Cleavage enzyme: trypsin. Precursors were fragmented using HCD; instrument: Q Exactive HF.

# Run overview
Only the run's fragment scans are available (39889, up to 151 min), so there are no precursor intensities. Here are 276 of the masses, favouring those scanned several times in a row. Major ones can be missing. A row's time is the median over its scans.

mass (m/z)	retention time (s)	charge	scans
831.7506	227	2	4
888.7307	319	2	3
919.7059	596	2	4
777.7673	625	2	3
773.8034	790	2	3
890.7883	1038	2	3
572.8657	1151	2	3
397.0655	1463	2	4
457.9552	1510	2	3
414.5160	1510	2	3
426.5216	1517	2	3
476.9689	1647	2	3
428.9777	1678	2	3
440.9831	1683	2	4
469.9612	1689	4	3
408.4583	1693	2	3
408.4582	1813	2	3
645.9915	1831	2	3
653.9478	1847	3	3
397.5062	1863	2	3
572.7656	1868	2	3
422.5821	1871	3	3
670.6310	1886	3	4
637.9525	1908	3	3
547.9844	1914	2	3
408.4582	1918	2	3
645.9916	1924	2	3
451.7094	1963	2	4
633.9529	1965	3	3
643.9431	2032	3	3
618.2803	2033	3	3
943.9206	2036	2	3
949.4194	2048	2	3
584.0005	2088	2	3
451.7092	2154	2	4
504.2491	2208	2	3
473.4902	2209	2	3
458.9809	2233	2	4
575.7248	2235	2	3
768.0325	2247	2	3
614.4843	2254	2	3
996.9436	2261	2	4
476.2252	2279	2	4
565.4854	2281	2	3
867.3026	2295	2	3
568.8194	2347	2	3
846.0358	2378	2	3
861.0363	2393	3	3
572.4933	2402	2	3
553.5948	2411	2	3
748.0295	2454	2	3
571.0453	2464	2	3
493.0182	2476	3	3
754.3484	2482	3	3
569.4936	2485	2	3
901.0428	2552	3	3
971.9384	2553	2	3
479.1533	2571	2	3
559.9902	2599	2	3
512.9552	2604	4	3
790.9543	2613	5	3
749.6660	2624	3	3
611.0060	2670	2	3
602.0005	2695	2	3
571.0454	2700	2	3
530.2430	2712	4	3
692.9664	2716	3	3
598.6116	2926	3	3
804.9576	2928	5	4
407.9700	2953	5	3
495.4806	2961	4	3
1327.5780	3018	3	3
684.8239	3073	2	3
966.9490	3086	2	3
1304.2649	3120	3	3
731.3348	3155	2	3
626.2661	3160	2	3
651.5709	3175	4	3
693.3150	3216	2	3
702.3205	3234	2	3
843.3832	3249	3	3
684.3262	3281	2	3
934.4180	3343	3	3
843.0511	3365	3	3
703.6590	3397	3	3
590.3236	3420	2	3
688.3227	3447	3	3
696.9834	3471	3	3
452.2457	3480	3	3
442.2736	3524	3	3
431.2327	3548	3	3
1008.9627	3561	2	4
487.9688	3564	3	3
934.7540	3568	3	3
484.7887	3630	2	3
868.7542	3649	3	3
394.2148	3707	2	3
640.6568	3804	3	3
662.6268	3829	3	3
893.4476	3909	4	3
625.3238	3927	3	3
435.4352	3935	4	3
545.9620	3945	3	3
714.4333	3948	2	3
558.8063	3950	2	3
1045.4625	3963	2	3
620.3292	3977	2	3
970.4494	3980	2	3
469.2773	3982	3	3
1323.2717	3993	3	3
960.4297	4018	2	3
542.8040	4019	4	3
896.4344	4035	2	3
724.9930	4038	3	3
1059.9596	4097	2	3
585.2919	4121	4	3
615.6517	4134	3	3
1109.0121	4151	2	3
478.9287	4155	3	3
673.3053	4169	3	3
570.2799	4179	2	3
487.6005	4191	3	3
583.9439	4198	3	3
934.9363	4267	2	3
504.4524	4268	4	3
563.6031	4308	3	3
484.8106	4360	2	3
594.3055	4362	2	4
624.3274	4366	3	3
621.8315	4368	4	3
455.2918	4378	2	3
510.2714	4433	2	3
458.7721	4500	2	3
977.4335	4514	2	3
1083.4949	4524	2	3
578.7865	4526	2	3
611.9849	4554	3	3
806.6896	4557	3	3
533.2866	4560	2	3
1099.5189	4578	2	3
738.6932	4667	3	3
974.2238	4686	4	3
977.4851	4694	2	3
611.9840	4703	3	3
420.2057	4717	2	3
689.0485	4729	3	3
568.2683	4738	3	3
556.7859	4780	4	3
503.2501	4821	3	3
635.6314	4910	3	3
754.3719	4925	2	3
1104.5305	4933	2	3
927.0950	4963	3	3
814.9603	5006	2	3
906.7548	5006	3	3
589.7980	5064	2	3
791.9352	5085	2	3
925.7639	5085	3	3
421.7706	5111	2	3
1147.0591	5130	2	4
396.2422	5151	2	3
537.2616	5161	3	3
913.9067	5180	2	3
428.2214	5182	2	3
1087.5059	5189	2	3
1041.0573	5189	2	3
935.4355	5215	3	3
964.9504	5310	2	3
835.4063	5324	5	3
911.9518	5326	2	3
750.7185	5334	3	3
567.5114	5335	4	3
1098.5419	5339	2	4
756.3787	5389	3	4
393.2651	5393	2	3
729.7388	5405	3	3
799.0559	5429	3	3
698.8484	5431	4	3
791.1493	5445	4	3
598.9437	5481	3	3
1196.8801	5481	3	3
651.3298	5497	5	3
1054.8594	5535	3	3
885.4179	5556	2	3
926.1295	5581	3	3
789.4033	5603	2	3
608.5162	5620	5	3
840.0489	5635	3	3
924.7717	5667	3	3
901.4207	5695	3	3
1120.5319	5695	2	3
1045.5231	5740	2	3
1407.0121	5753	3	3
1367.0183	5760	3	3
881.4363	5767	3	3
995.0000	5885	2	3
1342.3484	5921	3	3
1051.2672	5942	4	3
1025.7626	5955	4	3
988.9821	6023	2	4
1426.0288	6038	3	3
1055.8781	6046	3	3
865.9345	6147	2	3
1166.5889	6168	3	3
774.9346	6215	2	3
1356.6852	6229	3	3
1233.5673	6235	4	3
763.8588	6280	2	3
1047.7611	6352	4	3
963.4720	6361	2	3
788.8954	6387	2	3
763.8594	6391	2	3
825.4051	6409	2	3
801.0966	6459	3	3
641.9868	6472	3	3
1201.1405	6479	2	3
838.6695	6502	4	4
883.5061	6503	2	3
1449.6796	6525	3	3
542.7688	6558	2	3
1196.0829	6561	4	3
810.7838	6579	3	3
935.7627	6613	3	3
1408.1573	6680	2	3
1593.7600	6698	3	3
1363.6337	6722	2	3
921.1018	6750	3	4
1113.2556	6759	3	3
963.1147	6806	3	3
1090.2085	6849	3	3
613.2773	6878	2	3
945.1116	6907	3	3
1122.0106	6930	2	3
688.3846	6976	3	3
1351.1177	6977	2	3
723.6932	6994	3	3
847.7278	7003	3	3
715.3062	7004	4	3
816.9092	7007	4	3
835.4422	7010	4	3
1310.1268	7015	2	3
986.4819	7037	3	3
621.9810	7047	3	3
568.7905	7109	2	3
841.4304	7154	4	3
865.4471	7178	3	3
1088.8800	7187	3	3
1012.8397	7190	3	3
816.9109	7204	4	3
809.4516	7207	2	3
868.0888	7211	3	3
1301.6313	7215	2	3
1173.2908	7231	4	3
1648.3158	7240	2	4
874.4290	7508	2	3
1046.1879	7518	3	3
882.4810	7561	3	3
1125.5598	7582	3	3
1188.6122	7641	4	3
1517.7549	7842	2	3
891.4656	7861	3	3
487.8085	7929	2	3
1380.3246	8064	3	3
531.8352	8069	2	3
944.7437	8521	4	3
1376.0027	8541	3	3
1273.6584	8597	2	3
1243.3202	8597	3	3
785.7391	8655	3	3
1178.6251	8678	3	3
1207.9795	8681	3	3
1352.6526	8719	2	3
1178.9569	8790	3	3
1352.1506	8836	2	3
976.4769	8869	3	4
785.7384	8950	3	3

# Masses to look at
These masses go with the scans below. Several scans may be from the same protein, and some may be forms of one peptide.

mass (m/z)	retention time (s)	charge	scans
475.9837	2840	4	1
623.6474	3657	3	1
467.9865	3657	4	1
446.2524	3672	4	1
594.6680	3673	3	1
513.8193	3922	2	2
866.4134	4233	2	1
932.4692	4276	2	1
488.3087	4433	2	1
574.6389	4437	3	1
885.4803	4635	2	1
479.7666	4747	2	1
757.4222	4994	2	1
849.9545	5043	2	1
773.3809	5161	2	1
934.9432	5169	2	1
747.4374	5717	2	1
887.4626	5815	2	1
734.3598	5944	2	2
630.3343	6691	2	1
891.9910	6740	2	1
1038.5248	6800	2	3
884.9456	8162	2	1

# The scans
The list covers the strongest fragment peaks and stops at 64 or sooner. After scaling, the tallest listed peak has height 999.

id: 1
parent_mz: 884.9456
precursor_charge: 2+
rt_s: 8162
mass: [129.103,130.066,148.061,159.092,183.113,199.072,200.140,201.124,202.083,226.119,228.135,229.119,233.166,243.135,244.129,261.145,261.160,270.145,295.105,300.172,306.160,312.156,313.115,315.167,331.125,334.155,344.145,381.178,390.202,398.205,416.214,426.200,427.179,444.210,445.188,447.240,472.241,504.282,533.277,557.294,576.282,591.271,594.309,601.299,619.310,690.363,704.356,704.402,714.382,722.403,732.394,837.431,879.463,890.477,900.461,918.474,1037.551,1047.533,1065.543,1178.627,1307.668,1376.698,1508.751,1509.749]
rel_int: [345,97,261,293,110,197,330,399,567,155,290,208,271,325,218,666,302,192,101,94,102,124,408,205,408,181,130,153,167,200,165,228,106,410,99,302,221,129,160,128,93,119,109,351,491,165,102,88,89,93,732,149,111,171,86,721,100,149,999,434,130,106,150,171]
Match: unassigned

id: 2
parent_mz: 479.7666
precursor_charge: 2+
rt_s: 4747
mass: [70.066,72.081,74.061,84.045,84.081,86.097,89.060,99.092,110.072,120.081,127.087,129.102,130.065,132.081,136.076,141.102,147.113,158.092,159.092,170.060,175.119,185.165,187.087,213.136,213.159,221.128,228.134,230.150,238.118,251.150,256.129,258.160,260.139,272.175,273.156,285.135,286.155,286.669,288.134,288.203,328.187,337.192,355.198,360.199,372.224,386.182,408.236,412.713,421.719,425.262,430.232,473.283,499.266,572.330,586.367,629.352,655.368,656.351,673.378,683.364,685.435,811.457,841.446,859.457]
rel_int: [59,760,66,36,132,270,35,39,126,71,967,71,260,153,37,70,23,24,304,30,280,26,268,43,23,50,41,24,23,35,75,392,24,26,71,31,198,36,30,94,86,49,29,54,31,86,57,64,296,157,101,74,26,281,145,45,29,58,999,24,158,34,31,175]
Match: VWTFHLR - 0.99
Peak labels: 175.119 (y(1)); 288.203 (y(2)); 425.262 (y(3)); 572.330 (y(4)); 286.669 (y(4)²⁺); 673.378 (y(5)); 337.192 (y(5)²⁺); 859.457 (y(6)); 430.232 (y(6)²⁺); 286.155 (b(2)); 158.092 (y(1)-NH3); 408.236 (y(3)-NH3); 655.368 (y(5)-H2O); 656.351 (y(5)-NH3); 328.187 (y(5)-H2O²⁺); 841.446 (y(6)-H2O); 421.719 (y(6)-NH3²⁺); 258.160 (a(2)); 251.150 (int(HL)); 260.139 (int(WT-CO)); 285.135 (int(FH)); 288.134 (int(WT)); 386.182 (int(TFH)); 499.266 (int(TFHL)); 72.081 (immonium V); 74.061 (immonium T); 86.097 (immonium L/I); 110.072 (immonium H); 120.081 (immonium F); 159.092 (immonium W)

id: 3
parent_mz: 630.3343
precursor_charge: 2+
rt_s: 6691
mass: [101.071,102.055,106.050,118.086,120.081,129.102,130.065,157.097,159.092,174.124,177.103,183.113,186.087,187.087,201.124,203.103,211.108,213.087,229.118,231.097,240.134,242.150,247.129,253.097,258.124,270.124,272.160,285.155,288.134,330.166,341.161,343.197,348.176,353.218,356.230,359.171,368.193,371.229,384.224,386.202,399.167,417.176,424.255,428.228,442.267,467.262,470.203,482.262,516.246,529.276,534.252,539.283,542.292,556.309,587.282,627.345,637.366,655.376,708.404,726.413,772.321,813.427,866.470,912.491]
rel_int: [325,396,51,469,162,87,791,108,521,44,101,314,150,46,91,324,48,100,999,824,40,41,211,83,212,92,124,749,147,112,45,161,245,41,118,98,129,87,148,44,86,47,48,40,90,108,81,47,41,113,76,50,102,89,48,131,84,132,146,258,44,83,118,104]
Match: VGQVTGLAWTEV - 0.99
Peak labels: 118.086 (y(1)); 247.129 (y(2)); 348.176 (y(3)); 534.252 (y(4)); 157.097 (b(2)); 285.155 (b(3)); 384.224 (b(4)); 542.292 (b(6)); 655.376 (b(7)); 726.413 (b(8)); 912.491 (b(9)); 229.118 (y(2)-H2O); 330.166 (y(3)-H2O); 516.246 (y(4)-H2O); 587.282 (y(5)-H2O); 467.262 (b(5)-H2O); 637.366 (b(7)-H2O); 708.404 (b(8)-H2O); 129.102 (a(2)); 356.230 (a(4)); 183.113 (int(VT-H2O)); 186.087 (int(GQ)); 201.124 (int(VT)); 203.103 (int(TE-CO)); 213.087 (int(TE-H2O)); 231.097 (int(TE)); 242.150 (int(GLA)); 258.124 (int(AW)); 270.124 (int(WT-H2O)); 272.160 (int(TGL)); 288.134 (int(WT)); 341.161 (int(AWT-H2O)); 343.197 (int(TGLA)); 359.171 (int(AWT)); 371.229 (int(VTGL)); 386.202 (int(GQVT)); 399.167 (int(WTE-H2O)); 417.176 (int(WTE)); 428.228 (int(GLAW)); 101.071 (immonium Q); 102.055 (immonium E); 159.092 (immonium W)

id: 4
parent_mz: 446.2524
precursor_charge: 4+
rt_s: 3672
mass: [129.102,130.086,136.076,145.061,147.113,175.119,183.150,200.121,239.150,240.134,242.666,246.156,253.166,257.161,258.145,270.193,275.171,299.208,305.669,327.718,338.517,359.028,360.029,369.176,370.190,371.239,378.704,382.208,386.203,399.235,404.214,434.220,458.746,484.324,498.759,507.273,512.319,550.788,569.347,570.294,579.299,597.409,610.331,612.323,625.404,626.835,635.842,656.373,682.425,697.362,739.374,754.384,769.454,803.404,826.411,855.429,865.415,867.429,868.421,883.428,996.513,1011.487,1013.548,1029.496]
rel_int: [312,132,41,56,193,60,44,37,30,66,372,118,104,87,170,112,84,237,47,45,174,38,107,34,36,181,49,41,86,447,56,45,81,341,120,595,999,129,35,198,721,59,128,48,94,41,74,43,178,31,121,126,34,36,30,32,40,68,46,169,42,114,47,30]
Match: LRELLGSPLRQDEQK - 0.99
Peak labels: 147.113 (y(1)); 275.171 (y(2)); 404.214 (y(3)); 803.404 (y(6)); 458.746 (y(7)²⁺); 507.273 (y(8)²⁺); 338.517 (y(8)³⁺); 550.788 (y(9)²⁺); 579.299 (y(10)²⁺); 635.842 (y(11)²⁺); 270.193 (b(2)); 399.235 (b(3)); 200.121 (b(3)²⁺); 512.319 (b(4)); 625.404 (b(5)); 682.425 (b(6)); 769.454 (b(7)); 129.102 (y(1)-H2O); 130.086 (y(1)-NH3); 257.161 (y(2)-H2O); 258.145 (y(2)-NH3); 386.203 (y(3)-H2O); 996.513 (y(8)-NH3); 498.759 (y(8)-NH3²⁺); 570.294 (y(10)-H2O²⁺); 626.835 (y(11)-H2O²⁺); 253.166 (b(2)-NH3); 382.208 (b(3)-NH3); 371.239 (a(3)); 484.324 (a(4)); 597.409 (a(5)); 145.061 (int(GS)); 610.331 (int(PLRQD)); 739.374 (int(PLRQDE))

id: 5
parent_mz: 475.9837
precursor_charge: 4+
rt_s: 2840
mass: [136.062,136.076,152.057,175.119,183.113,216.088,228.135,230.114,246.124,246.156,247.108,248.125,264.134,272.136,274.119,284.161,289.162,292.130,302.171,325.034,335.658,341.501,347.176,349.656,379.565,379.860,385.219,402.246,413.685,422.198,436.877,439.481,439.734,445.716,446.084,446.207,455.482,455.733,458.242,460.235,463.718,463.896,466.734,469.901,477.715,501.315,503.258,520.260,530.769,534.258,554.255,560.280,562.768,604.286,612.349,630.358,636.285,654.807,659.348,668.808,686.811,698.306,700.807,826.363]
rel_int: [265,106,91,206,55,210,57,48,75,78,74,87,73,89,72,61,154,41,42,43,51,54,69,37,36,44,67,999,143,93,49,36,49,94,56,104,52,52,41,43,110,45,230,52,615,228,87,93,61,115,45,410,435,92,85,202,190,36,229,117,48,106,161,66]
Match: GREM[Oxidation]AHQQIGM[Oxidation]EVLNR - 0.99
Peak labels: 175.119 (y(1)); 289.162 (y(2)); 402.246 (y(3)); 501.315 (y(4)); 630.358 (y(5)); 520.260 (y(13)³⁺); 698.306 (b(6)); 349.656 (b(6)²⁺); 826.363 (b(7)); 413.685 (b(7)²⁺); 477.715 (b(8)²⁺); 534.258 (b(9)²⁺); 562.768 (b(10)²⁺); 636.285 (b(11)²⁺); 700.807 (b(12)²⁺); 272.136 (y(2)-NH3); 385.219 (y(3)-NH3); 612.349 (y(5)-H2O); 554.255 (b(10)-NH3²⁺); 228.135 (int(LN)); 446.207 (int(QIGM[Oxidation]))

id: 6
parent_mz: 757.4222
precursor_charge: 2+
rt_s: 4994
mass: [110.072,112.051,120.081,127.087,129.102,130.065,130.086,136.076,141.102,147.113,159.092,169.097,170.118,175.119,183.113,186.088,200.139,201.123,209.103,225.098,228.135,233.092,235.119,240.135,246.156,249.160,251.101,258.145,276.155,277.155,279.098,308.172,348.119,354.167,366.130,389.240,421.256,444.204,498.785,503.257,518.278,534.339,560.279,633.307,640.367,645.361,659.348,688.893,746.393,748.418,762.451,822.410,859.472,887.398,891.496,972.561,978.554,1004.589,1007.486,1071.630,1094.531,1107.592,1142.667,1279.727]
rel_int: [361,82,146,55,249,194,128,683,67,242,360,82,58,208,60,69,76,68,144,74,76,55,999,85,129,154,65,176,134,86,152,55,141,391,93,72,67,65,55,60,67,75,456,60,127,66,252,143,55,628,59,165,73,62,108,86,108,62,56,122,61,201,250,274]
Match: HPHAVLLLDEIEK - 0.99
Peak labels: 147.113 (y(1)); 276.155 (y(2)); 389.240 (y(3)); 518.278 (y(4)); 633.307 (y(5)); 746.393 (y(6)); 859.472 (y(7)); 972.561 (y(8)); 1071.630 (y(9)); 1142.667 (y(10)); 1279.727 (y(11)); 640.367 (y(11)²⁺); 688.893 (y(12)²⁺); 235.119 (b(2)); 498.785 (b(9)²⁺); 129.102 (y(1)-H2O); 130.086 (y(1)-NH3); 258.145 (y(2)-H2O); 354.167 (b(3)-H2O); 978.554 (b(9)-H2O); 1107.592 (b(10)-H2O); 748.418 (parent-H2O²⁺); 209.103 (int(HA)); 308.172 (int(HAV)); 421.256 (int(HAVL)); 110.072 (immonium H)

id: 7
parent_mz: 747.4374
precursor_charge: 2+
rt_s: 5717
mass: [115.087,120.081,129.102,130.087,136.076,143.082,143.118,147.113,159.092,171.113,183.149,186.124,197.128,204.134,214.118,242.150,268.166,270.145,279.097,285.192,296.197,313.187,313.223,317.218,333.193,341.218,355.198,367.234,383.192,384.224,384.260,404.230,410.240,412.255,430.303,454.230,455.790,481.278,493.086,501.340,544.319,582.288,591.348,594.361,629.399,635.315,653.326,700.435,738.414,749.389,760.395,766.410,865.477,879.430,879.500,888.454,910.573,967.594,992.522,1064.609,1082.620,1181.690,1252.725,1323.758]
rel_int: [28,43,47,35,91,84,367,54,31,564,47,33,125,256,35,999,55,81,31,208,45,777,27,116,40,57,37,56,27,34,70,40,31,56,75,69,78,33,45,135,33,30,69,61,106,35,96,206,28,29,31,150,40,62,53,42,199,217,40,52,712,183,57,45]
Match: AVAAVN[Deamidated]GPIAQAILGK - 0.99
Peak labels: 147.113 (y(1)); 204.134 (y(2)); 317.218 (y(3)); 430.303 (y(4)); 501.340 (y(5)); 629.399 (y(6)); 700.435 (y(7)); 910.573 (y(9)); 455.790 (y(9)²⁺); 967.594 (y(10)); 1082.620 (y(11)); 1181.690 (y(12)); 591.348 (y(12)²⁺); 1252.725 (y(13)); 1323.758 (y(14)); 171.113 (b(2)); 242.150 (b(3)); 313.187 (b(4)); 412.255 (b(5)); 865.477 (b(10)); 129.102 (y(1)-H2O); 130.087 (y(1)-NH3); 186.124 (y(2)-H2O); 143.118 (a(2)); 285.192 (a(4)); 384.260 (a(5)); 115.087 (int(AA-CO)); 143.082 (int(AA)); 268.166 (int(GPI)); 341.218 (int(VAAV)); 383.192 (int(N[Deamidated]GPI)); 384.224 (int(IAQA)); 410.240 (int(PIAQ)); 481.278 (int(PIAQA)); 594.361 (int(PIAQAI))

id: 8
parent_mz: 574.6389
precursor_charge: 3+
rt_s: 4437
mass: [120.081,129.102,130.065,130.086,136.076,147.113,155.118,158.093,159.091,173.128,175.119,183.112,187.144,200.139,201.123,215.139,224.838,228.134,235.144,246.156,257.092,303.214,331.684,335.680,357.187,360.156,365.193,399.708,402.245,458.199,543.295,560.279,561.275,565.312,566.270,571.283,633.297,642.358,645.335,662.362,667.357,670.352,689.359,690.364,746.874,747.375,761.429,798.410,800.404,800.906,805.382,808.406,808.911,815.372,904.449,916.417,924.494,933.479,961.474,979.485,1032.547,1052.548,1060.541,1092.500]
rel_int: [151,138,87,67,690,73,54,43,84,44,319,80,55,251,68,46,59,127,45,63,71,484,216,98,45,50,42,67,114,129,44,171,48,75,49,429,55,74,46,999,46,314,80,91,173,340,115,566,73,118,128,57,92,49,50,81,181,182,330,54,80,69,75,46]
Match: RDGEIVQYVPFDKR - 0.99
Peak labels: 175.119 (y(1)); 303.214 (y(2)); 565.312 (y(4)); 662.362 (y(5)); 331.684 (y(5)²⁺); 761.429 (y(6)); 924.494 (y(7)); 1052.548 (y(8)); 458.199 (b(4)); 571.283 (b(5)); 670.352 (b(6)); 335.680 (b(6)²⁺); 798.410 (b(7)); 399.708 (b(7)²⁺); 961.474 (b(8)); 1060.541 (b(9)); 158.093 (y(1)-NH3); 645.335 (y(5)-NH3); 642.358 (a(6)); 933.479 (a(8)); 1032.547 (a(9)); 200.139 (int(VQ-CO)); 228.134 (int(VQ)); 360.156 (int(PFD)); 120.081 (immonium F); 136.076 (immonium Y)

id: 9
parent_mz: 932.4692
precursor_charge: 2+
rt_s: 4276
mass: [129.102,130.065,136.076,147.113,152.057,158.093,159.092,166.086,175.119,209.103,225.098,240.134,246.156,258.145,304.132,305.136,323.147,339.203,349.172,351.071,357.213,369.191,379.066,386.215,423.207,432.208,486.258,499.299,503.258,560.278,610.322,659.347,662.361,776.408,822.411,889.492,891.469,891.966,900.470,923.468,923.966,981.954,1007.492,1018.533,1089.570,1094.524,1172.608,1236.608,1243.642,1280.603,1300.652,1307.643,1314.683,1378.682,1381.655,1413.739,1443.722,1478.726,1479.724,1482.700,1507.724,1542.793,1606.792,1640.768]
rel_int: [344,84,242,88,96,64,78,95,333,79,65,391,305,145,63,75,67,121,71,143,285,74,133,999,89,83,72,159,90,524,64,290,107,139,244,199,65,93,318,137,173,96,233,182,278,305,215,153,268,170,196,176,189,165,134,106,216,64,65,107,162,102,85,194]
Match: EKVEAAM[Oxidation]AELNYIPNR - 0.99
Peak labels: 175.119 (y(1)); 386.215 (y(3)); 499.299 (y(4)); 662.361 (y(5)); 776.408 (y(6)); 889.492 (y(7)); 1018.533 (y(8)); 1089.570 (y(9)); 1236.608 (y(10)); 1307.643 (y(11)); 1378.682 (y(12)); 1507.724 (y(13)); 1606.792 (y(14)); 258.145 (b(2)); 357.213 (b(3)); 486.258 (b(4)); 1478.726 (b(13)); 158.093 (y(1)-NH3); 369.191 (y(3)-NH3); 1172.608 (y(10)-CH4SO); 1243.642 (y(11)-CH4SO); 1314.683 (y(12)-CH4SO); 1443.722 (y(13)-CH4SO); 1542.793 (y(14)-CH4SO); 240.134 (b(2)-H2O); 339.203 (b(3)-H2O); 610.322 (b(6)-H2O); 900.470 (parent-CH4SO²⁺); 923.468 (parent-H2O²⁺); 136.076 (immonium Y); 923.966 (parent-H2O²⁺ 13C); 1479.724 (b(13) 13C)

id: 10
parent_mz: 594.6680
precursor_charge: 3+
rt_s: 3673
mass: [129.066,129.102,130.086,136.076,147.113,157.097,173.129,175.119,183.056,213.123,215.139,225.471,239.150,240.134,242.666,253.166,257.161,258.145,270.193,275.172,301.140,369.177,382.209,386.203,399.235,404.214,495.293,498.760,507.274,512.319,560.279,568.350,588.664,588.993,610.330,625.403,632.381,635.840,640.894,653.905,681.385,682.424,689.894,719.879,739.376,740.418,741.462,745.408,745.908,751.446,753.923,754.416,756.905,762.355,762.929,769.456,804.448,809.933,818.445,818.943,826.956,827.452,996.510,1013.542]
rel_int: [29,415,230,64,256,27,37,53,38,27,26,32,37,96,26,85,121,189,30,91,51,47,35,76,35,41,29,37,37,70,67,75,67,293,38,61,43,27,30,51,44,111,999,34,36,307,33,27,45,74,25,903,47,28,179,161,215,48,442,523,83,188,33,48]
Same neutral mass as scan 4, at another charge and at about the same time. Shared peaks include that scan's b(5), b(6), b(7), y(1), y(2), y(3), y(8)²⁺ and y(11)²⁺.
Match: LRELLGSPLRQDEQK - 0.99
Peak labels: 147.113 (y(1)); 275.172 (y(2)); 404.214 (y(3)); 1013.542 (y(8)); 507.274 (y(8)²⁺); 635.840 (y(11)²⁺); 756.905 (y(13)²⁺); 270.193 (b(2)); 399.235 (b(3)); 512.319 (b(4)); 625.403 (b(5)); 682.424 (b(6)); 769.456 (b(7)); 568.350 (b(10)²⁺); 632.381 (b(11)²⁺); 689.894 (b(12)²⁺); 754.416 (b(13)²⁺); 818.445 (b(14)²⁺); 129.102 (y(1)-H2O); 130.086 (y(1)-NH3); 257.161 (y(2)-H2O); 258.145 (y(2)-NH3); 386.203 (y(3)-H2O); 996.510 (y(8)-NH3); 498.760 (y(8)-NH3²⁺); 253.166 (b(2)-NH3); 382.209 (b(3)-NH3); 495.293 (b(4)-NH3); 751.446 (b(7)-H2O); 681.385 (b(12)-NH3²⁺); 745.408 (b(13)-H2O²⁺); 745.908 (b(13)-NH3²⁺); 809.933 (b(14)-NH3²⁺); 741.462 (a(7)); 588.664 (parent-H2O³⁺); 588.993 (parent-NH3³⁺); 610.330 (int(PLRQD)); 739.376 (int(PLRQDE)); 818.943 (b(14)²⁺ 13C)

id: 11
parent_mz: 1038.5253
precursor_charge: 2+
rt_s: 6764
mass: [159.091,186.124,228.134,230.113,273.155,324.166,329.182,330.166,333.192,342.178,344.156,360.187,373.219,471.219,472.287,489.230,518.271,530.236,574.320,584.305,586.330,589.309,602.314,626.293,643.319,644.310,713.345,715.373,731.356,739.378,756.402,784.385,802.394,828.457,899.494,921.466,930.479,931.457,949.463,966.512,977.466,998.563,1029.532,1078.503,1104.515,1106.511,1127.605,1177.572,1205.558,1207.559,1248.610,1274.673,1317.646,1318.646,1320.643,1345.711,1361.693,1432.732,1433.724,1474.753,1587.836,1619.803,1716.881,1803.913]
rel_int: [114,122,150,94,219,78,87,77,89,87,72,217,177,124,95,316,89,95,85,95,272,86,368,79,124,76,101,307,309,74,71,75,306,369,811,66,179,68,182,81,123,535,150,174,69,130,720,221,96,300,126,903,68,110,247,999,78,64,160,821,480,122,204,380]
Match: SGKSELEAFEVALENVRPT - 0.90
Peak labels: 373.219 (y(3)); 472.287 (y(4)); 586.330 (y(5)); 715.373 (y(6)); 828.457 (y(7)); 899.494 (y(8)); 998.563 (y(9)); 1127.605 (y(10)); 1274.673 (y(11)); 1345.711 (y(12)); 1474.753 (y(13)); 1587.836 (y(14)); 1716.881 (y(15)); 1803.913 (y(16)); 966.512 (y(17)²⁺); 273.155 (b(3)); 360.187 (b(4)); 489.230 (b(5)); 602.314 (b(6)); 731.356 (b(7)); 802.394 (b(8)); 949.463 (b(9)); 1078.503 (b(10)); 1177.572 (b(11)); 1248.610 (b(12)); 1361.693 (b(13)); 930.479 (b(17)²⁺); 342.178 (b(4)-H2O); 471.219 (b(5)-H2O); 584.305 (b(6)-H2O); 713.345 (b(7)-H2O); 784.385 (b(8)-H2O); 931.457 (b(9)-H2O); 921.466 (b(17)-H2O²⁺); 574.320 (a(6)); 1029.532 (parent-H2O²⁺); 186.124 (int(GK)); 330.166 (int(SEL))

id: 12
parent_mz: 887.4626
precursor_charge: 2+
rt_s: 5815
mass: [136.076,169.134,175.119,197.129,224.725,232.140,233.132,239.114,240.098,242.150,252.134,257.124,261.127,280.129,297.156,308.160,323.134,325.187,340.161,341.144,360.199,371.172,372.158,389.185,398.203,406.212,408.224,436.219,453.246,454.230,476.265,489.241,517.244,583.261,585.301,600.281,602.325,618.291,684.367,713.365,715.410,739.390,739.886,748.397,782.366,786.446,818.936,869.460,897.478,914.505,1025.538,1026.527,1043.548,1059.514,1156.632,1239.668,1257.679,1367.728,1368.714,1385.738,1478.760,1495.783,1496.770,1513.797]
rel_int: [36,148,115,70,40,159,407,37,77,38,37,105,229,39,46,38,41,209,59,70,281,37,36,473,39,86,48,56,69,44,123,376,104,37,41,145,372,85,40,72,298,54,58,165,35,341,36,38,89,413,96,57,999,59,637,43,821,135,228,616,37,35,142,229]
Match: no confident match

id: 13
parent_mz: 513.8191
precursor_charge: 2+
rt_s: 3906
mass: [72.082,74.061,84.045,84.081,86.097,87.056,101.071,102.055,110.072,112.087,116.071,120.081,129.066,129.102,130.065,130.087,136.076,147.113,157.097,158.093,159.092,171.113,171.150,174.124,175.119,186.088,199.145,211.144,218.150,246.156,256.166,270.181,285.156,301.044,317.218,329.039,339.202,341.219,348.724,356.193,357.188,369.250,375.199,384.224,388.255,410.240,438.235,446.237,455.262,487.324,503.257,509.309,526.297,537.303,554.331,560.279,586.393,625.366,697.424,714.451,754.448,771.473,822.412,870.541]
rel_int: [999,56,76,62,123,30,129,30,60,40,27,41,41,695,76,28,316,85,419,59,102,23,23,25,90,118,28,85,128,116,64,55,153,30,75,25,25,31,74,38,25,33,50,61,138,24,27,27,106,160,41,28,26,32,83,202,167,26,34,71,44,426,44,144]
Match: GVVGQVVAVAK - 0.99
Peak labels: 147.113 (y(1)); 218.150 (y(2)); 317.218 (y(3)); 388.255 (y(4)); 487.324 (y(5)); 586.393 (y(6)); 714.451 (y(7)); 771.473 (y(8)); 870.541 (y(9)); 157.097 (b(2)); 256.166 (b(3)); 130.087 (y(1)-NH3); 697.424 (y(7)-NH3); 754.448 (y(8)-NH3); 129.102 (a(2)); 158.093 (int(GQ-CO)); 171.113 (int(VA)); 171.150 (int(VV-CO)); 186.088 (int(GQ)); 199.145 (int(VV)); 270.181 (int(VVA)); 285.156 (int(VGQ)); 341.219 (int(VAVA)); 369.250 (int(VVAV)); 384.224 (int(VVGQ)); 72.082 (immonium V); 84.045 (immonium Q-NH3); 84.081 (immonium K-NH3); 101.071 (immonium Q)

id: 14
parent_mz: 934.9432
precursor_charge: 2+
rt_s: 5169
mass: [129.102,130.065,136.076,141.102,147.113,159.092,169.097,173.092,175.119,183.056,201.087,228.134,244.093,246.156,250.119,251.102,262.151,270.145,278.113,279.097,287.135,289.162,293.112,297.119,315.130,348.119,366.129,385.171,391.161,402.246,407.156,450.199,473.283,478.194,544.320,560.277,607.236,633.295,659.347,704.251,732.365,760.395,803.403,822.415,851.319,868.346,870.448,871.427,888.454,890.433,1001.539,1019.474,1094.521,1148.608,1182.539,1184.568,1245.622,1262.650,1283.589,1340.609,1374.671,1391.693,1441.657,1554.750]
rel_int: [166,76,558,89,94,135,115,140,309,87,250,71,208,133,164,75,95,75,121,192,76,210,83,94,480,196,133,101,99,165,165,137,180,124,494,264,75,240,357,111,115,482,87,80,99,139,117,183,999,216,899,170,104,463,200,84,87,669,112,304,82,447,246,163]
Match: AENYENFIQTDAAINR - 0.99
Peak labels: 175.119 (y(1)); 289.162 (y(2)); 402.246 (y(3)); 473.283 (y(4)); 544.320 (y(5)); 659.347 (y(6)); 760.395 (y(7)); 888.454 (y(8)); 1001.539 (y(9)); 1148.608 (y(10)); 1262.650 (y(11)); 1391.693 (y(12)); 1554.750 (y(13)); 201.087 (b(2)); 315.130 (b(3)); 478.194 (b(4)); 607.236 (b(5)); 868.346 (b(7)); 870.448 (y(8)-H2O); 871.427 (y(8)-NH3); 1245.622 (y(11)-NH3); 1374.671 (y(12)-NH3); 297.119 (b(3)-H2O); 704.251 (b(6)-NH3); 851.319 (b(7)-NH3); 173.092 (a(2)); 287.135 (a(3)); 450.199 (a(4)); 228.134 (int(IN)); 244.093 (int(EN)); 250.119 (int(NY-CO)); 278.113 (int(NY)); 293.112 (int(YE)); 391.161 (int(ENF)); 407.156 (int(ENY)); 136.076 (immonium Y)

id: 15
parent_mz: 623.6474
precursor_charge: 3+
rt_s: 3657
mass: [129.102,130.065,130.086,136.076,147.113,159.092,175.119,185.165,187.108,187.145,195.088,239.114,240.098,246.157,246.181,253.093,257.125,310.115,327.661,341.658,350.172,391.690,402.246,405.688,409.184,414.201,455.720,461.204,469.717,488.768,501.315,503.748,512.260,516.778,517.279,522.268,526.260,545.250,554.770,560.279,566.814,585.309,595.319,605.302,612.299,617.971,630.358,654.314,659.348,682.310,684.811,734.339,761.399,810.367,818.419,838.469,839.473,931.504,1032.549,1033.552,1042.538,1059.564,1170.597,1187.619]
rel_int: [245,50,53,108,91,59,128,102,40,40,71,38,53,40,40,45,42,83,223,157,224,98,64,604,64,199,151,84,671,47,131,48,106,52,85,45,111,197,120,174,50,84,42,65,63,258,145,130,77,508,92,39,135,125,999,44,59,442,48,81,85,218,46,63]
Against scan 5, this peptide measures about 31.99 Da lighter. Shared peaks include scan 5's y(1), y(3), y(4) and y(5). Shifted by that mass, divided by the ion's charge: scan 5's b(12)²⁺ to 684.811.
Match: GREMAHQQIGMEVLNR - 0.99
Peak labels: 175.119 (y(1)); 402.246 (y(3)); 501.315 (y(4)); 630.358 (y(5)); 761.399 (y(6)); 818.419 (y(7)); 931.504 (y(8)); 1059.564 (y(9)); 1187.619 (y(10)); 545.250 (b(5)); 682.310 (b(6)); 341.658 (b(6)²⁺); 810.367 (b(7)); 405.688 (b(7)²⁺); 469.717 (b(8)²⁺); 526.260 (b(9)²⁺); 554.770 (b(10)²⁺); 684.811 (b(12)²⁺); 734.339 (b(13)²⁺); 1042.538 (y(9)-NH3); 1170.597 (y(10)-NH3); 585.309 (y(10)-H2O²⁺); 461.204 (b(8)-NH3²⁺); 654.314 (a(6)); 617.971 (parent-NH3³⁺); 257.125 (int(QQ))

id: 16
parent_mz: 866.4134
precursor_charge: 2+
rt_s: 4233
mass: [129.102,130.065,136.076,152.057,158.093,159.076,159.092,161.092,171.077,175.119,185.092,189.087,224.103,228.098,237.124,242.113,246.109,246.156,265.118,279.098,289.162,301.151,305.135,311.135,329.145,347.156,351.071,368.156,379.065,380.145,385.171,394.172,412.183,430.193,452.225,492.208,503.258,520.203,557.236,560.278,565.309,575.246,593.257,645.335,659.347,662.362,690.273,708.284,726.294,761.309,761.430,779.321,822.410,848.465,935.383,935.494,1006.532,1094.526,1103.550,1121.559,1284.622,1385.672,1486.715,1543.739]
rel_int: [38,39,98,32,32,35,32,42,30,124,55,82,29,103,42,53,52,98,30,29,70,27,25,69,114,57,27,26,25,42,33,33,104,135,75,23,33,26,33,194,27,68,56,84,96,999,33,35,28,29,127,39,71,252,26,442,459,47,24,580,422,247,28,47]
Match: TSGTTYDASSVPIYNR - 0.99
Peak labels: 175.119 (y(1)); 289.162 (y(2)); 452.225 (y(3)); 565.309 (y(4)); 662.362 (y(5)); 761.430 (y(6)); 848.465 (y(7)); 935.494 (y(8)); 1006.532 (y(9)); 1121.559 (y(10)); 1284.622 (y(11)); 1385.672 (y(12)); 1486.715 (y(13)); 1543.739 (y(14)); 189.087 (b(2)); 246.109 (b(3)); 347.156 (b(4)); 726.294 (b(7)); 158.093 (y(1)-NH3); 645.335 (y(5)-NH3); 1103.550 (y(10)-H2O); 171.077 (b(2)-H2O); 228.098 (b(3)-H2O); 329.145 (b(4)-H2O); 430.193 (b(5)-H2O); 593.257 (b(6)-H2O); 708.284 (b(7)-H2O); 779.321 (b(8)-H2O); 161.092 (a(2)); 159.076 (int(GT)); 237.124 (int(TY-CO)); 265.118 (int(TY)); 279.098 (int(YD)); 380.145 (int(TYD)); 136.076 (immonium Y)

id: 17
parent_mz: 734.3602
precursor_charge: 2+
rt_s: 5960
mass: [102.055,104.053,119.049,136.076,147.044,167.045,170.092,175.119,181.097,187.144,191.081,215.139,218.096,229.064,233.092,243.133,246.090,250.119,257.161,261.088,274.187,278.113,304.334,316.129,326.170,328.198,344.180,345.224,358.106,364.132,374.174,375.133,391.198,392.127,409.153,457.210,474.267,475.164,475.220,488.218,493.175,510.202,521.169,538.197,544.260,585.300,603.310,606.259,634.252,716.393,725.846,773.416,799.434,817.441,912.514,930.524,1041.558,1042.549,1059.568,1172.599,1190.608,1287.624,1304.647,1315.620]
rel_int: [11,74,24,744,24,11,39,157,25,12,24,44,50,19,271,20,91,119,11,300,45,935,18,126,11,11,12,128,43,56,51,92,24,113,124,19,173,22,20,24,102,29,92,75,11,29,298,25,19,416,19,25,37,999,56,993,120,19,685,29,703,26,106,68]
Match: unknown

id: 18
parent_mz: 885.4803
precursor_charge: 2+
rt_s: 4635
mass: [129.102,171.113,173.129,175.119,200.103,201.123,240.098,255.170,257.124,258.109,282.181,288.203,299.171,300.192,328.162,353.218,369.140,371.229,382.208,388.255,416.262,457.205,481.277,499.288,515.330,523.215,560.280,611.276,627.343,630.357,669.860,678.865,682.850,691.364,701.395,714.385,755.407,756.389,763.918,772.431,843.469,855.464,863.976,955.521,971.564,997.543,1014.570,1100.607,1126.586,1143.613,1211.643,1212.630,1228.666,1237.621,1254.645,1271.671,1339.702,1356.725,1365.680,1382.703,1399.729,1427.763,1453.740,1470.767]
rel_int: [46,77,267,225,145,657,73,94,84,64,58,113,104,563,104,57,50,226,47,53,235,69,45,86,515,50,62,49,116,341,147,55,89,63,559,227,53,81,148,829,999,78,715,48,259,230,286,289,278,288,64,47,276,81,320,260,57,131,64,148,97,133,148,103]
Match: SLVAQQEKAAADLQLQG - 0.90
Peak labels: 1014.570 (y(10)); 1143.613 (y(11)); 1271.671 (y(12)); 1399.729 (y(13)); 1470.767 (y(14)); 201.123 (b(2)); 300.192 (b(3)); 371.229 (b(4)); 499.288 (b(5)); 627.343 (b(6)); 756.389 (b(7)); 955.521 (b(9)); 1212.630 (b(12)); 1453.740 (b(14)); 299.171 (y(3)-H2O); 997.543 (y(10)-NH3); 1126.586 (y(11)-NH3); 1254.645 (y(12)-NH3); 1382.703 (y(13)-NH3); 691.364 (y(13)-H2O²⁺); 282.181 (b(3)-H2O); 353.218 (b(4)-H2O); 481.277 (b(5)-H2O); 173.129 (a(2)); 258.109 (int(AAD)); 328.162 (int(AQQ)); 457.205 (int(AQQE))

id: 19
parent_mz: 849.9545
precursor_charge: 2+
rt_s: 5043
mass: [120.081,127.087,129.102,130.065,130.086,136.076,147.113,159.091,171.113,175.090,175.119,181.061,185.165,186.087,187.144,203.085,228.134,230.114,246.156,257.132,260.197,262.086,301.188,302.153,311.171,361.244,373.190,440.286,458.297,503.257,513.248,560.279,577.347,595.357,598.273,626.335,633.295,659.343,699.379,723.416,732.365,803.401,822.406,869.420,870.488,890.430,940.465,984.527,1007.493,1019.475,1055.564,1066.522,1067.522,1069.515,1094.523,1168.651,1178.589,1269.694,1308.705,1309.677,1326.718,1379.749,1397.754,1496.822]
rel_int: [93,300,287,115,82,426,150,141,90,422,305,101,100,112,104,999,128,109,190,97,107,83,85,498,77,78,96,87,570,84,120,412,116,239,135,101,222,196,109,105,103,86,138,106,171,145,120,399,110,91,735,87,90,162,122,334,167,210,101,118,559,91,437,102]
Match: AMVAGTLANFQHPTLK - 0.99
Peak labels: 147.113 (y(1)); 260.197 (y(2)); 361.244 (y(3)); 458.297 (y(4)); 595.357 (y(5)); 723.416 (y(6)); 870.488 (y(7)); 984.527 (y(8)); 1055.564 (y(9)); 1168.651 (y(10)); 1269.694 (y(11)); 1326.718 (y(12)); 1397.754 (y(13)); 699.379 (y(13)²⁺); 1496.822 (y(14)); 203.085 (b(2)); 302.153 (b(3)); 373.190 (b(4)); 129.102 (y(1)-H2O); 130.086 (y(1)-NH3); 440.286 (y(4)-H2O); 577.347 (y(5)-H2O); 1308.705 (y(12)-H2O); 1379.749 (y(13)-H2O); 513.248 (b(6)-H2O); 626.335 (b(7)-H2O); 175.090 (a(2)); 171.113 (int(VA)); 186.087 (int(AN)); 228.134 (int(VAG)); 230.114 (int(AGT)); 120.081 (immonium F)

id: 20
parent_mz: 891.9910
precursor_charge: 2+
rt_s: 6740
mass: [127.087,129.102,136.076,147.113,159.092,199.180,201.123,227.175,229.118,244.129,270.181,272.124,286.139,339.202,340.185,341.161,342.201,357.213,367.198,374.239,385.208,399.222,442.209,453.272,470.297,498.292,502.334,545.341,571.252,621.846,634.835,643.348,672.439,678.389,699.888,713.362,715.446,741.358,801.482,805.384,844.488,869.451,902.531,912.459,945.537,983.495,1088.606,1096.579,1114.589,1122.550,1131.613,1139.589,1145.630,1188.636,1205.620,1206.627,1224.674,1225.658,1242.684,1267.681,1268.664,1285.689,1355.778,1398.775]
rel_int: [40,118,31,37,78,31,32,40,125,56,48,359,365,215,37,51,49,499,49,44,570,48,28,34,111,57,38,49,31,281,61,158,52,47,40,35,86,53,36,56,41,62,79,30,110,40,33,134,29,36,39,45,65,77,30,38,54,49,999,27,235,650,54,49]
Match: LDGVIPGWTEGLK[Carbamyl]NIK - 0.90
Peak labels: 147.113 (y(1)); 374.239 (y(3)); 545.341 (y(4)); 715.446 (y(6)); 844.488 (y(7)); 945.537 (y(8)); 1131.613 (y(9)); 1188.636 (y(10)); 1285.689 (y(11)); 643.348 (y(11)²⁺); 1398.775 (y(12)); 699.888 (y(12)²⁺); 229.118 (b(2)); 286.139 (b(3)); 385.208 (b(4)); 498.292 (b(5)); 129.102 (y(1)-H2O); 357.213 (y(3)-NH3); 1114.589 (y(9)-NH3); 1267.681 (y(11)-H2O); 1268.664 (y(11)-NH3); 634.835 (y(11)-NH3²⁺); 367.198 (b(4)-H2O); 201.123 (a(2)); 470.297 (a(5)); 270.181 (int(GVI)); 272.124 (int(DGV)); 341.161 (int(PGW)); 442.209 (int(PGWT)); 571.252 (int(PGWTE)); 159.092 (immonium W)

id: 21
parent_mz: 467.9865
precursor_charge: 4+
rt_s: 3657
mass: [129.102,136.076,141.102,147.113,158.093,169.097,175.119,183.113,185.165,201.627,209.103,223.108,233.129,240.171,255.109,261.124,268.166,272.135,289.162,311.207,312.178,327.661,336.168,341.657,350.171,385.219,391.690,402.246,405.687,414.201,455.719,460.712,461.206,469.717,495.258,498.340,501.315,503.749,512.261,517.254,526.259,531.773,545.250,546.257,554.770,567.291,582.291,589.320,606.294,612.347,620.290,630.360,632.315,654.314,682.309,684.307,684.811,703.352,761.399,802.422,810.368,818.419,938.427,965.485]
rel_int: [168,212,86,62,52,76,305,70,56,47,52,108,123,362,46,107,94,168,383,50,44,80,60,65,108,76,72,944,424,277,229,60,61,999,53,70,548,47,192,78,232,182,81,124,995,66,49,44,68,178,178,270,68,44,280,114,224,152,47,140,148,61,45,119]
The same neutral mass as scan 15, at another charge and at about the same time. Shared peaks include scan 15's b(10)²⁺, b(12)²⁺, y(1), y(3), y(4), y(5), y(6) and y(7).
Match: GREMAHQQIGMEVLNR - 0.99
Peak labels: 175.119 (y(1)); 289.162 (y(2)); 402.246 (y(3)); 201.627 (y(3)²⁺); 501.315 (y(4)); 630.360 (y(5)); 761.399 (y(6)); 818.419 (y(7)); 545.250 (b(5)); 682.309 (b(6)); 341.657 (b(6)²⁺); 810.368 (b(7)); 405.687 (b(7)²⁺); 938.427 (b(8)); 469.717 (b(8)²⁺); 526.259 (b(9)²⁺); 554.770 (b(10)²⁺); 620.290 (b(11)²⁺); 684.811 (b(12)²⁺); 158.093 (y(1)-NH3); 272.135 (y(2)-NH3); 385.219 (y(3)-NH3); 612.347 (y(5)-H2O); 460.712 (b(8)-H2O²⁺); 461.206 (b(8)-NH3²⁺); 517.254 (b(9)-H2O²⁺); 546.257 (b(10)-NH3²⁺); 654.314 (a(6)); 209.103 (int(AH))

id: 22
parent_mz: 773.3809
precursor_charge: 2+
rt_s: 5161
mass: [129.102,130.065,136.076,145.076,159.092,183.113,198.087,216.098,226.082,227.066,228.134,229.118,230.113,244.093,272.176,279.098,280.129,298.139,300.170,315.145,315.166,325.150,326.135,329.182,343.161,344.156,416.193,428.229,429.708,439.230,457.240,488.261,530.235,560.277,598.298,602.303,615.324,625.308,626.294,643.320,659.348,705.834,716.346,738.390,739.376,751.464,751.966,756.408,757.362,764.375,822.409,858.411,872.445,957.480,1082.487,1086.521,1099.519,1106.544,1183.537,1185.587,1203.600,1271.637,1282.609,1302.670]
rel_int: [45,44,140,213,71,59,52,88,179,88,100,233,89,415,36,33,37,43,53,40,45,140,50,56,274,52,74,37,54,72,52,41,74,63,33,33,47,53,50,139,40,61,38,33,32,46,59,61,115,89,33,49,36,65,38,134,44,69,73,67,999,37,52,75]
Match: QDVPSFRPGDTVEV - 0.90
Peak labels: 716.346 (y(7)); 872.445 (y(8)); 1106.544 (y(10)); 1203.600 (y(11)); 602.303 (y(11)²⁺); 1302.670 (y(12)); 244.093 (b(2)); 343.161 (b(3)); 1099.519 (b(10)); 229.118 (y(2)-H2O); 1185.587 (y(11)-H2O); 643.320 (y(12)-NH3²⁺); 226.082 (b(2)-H2O); 227.066 (b(2)-NH3); 325.150 (b(3)-H2O); 326.135 (b(3)-NH3); 1082.487 (b(10)-NH3); 1183.537 (b(11)-NH3); 1282.609 (b(12)-NH3); 705.834 (b(13)-H2O²⁺); 216.098 (a(2)); 315.166 (a(3)); 764.375 (parent-H2O²⁺); 488.261 (int(PSFR))

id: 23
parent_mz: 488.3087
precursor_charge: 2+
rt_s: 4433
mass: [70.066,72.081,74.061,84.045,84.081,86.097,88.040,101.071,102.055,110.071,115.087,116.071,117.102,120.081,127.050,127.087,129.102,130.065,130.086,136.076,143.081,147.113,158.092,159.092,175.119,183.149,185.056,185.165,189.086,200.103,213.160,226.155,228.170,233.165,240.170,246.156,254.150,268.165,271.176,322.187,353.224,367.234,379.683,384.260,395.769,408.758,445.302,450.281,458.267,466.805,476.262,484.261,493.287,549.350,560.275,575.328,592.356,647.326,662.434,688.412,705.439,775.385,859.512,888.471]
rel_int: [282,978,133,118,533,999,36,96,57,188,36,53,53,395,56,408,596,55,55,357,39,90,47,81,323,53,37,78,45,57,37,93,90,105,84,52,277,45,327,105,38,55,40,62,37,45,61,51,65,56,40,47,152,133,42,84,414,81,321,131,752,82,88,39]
Match: AAKLAAKFR - 0.99
Peak labels: 175.119 (y(1)); 322.187 (y(2)); 450.281 (y(3)); 592.356 (y(5)); 705.439 (y(6)); 353.224 (y(6)²⁺); 143.081 (b(2)); 271.176 (b(3)); 384.260 (b(4)); 158.092 (y(1)-NH3); 575.328 (y(5)-NH3); 688.412 (y(6)-NH3); 408.758 (y(7)-NH3²⁺); 254.150 (b(3)-NH3); 367.234 (b(4)-NH3); 115.087 (a(2)); 84.081 (immonium K-NH3); 86.097 (immonium L/I); 120.081 (immonium F)

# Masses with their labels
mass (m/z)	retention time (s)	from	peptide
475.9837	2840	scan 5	GREM[Oxidation]AHQQIGM[Oxidation]EVLNR
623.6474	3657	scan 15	GREMAHQQIGMEVLNR
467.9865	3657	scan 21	GREMAHQQIGMEVLNR
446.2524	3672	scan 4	LRELLGSPLRQDEQK
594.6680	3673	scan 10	LRELLGSPLRQDEQK
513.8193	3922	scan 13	GVVGQVVAVAK
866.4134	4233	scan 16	TSGTTYDASSVPIYNR
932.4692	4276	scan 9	EKVEAAM[Oxidation]AELNYIPNR
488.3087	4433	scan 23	AAKLAAKFR
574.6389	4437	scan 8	RDGEIVQYVPFDKR
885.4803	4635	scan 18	SLVAQQEKAAADLQLQG
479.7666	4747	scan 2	VWTFHLR
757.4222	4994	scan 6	HPHAVLLLDEIEK
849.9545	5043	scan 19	AMVAGTLANFQHPTLK
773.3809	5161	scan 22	QDVPSFRPGDTVEV
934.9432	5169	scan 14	AENYENFIQTDAAINR
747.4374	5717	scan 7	AVAAVN[Deamidated]GPIAQAILGK
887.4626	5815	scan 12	unassigned
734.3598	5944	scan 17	unassigned
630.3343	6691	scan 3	VGQVTGLAWTEV
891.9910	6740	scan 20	LDGVIPGWTEGLK[Carbamyl]NIK
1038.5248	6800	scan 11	SGKSELEAFEVALENVRPT
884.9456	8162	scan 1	unassigned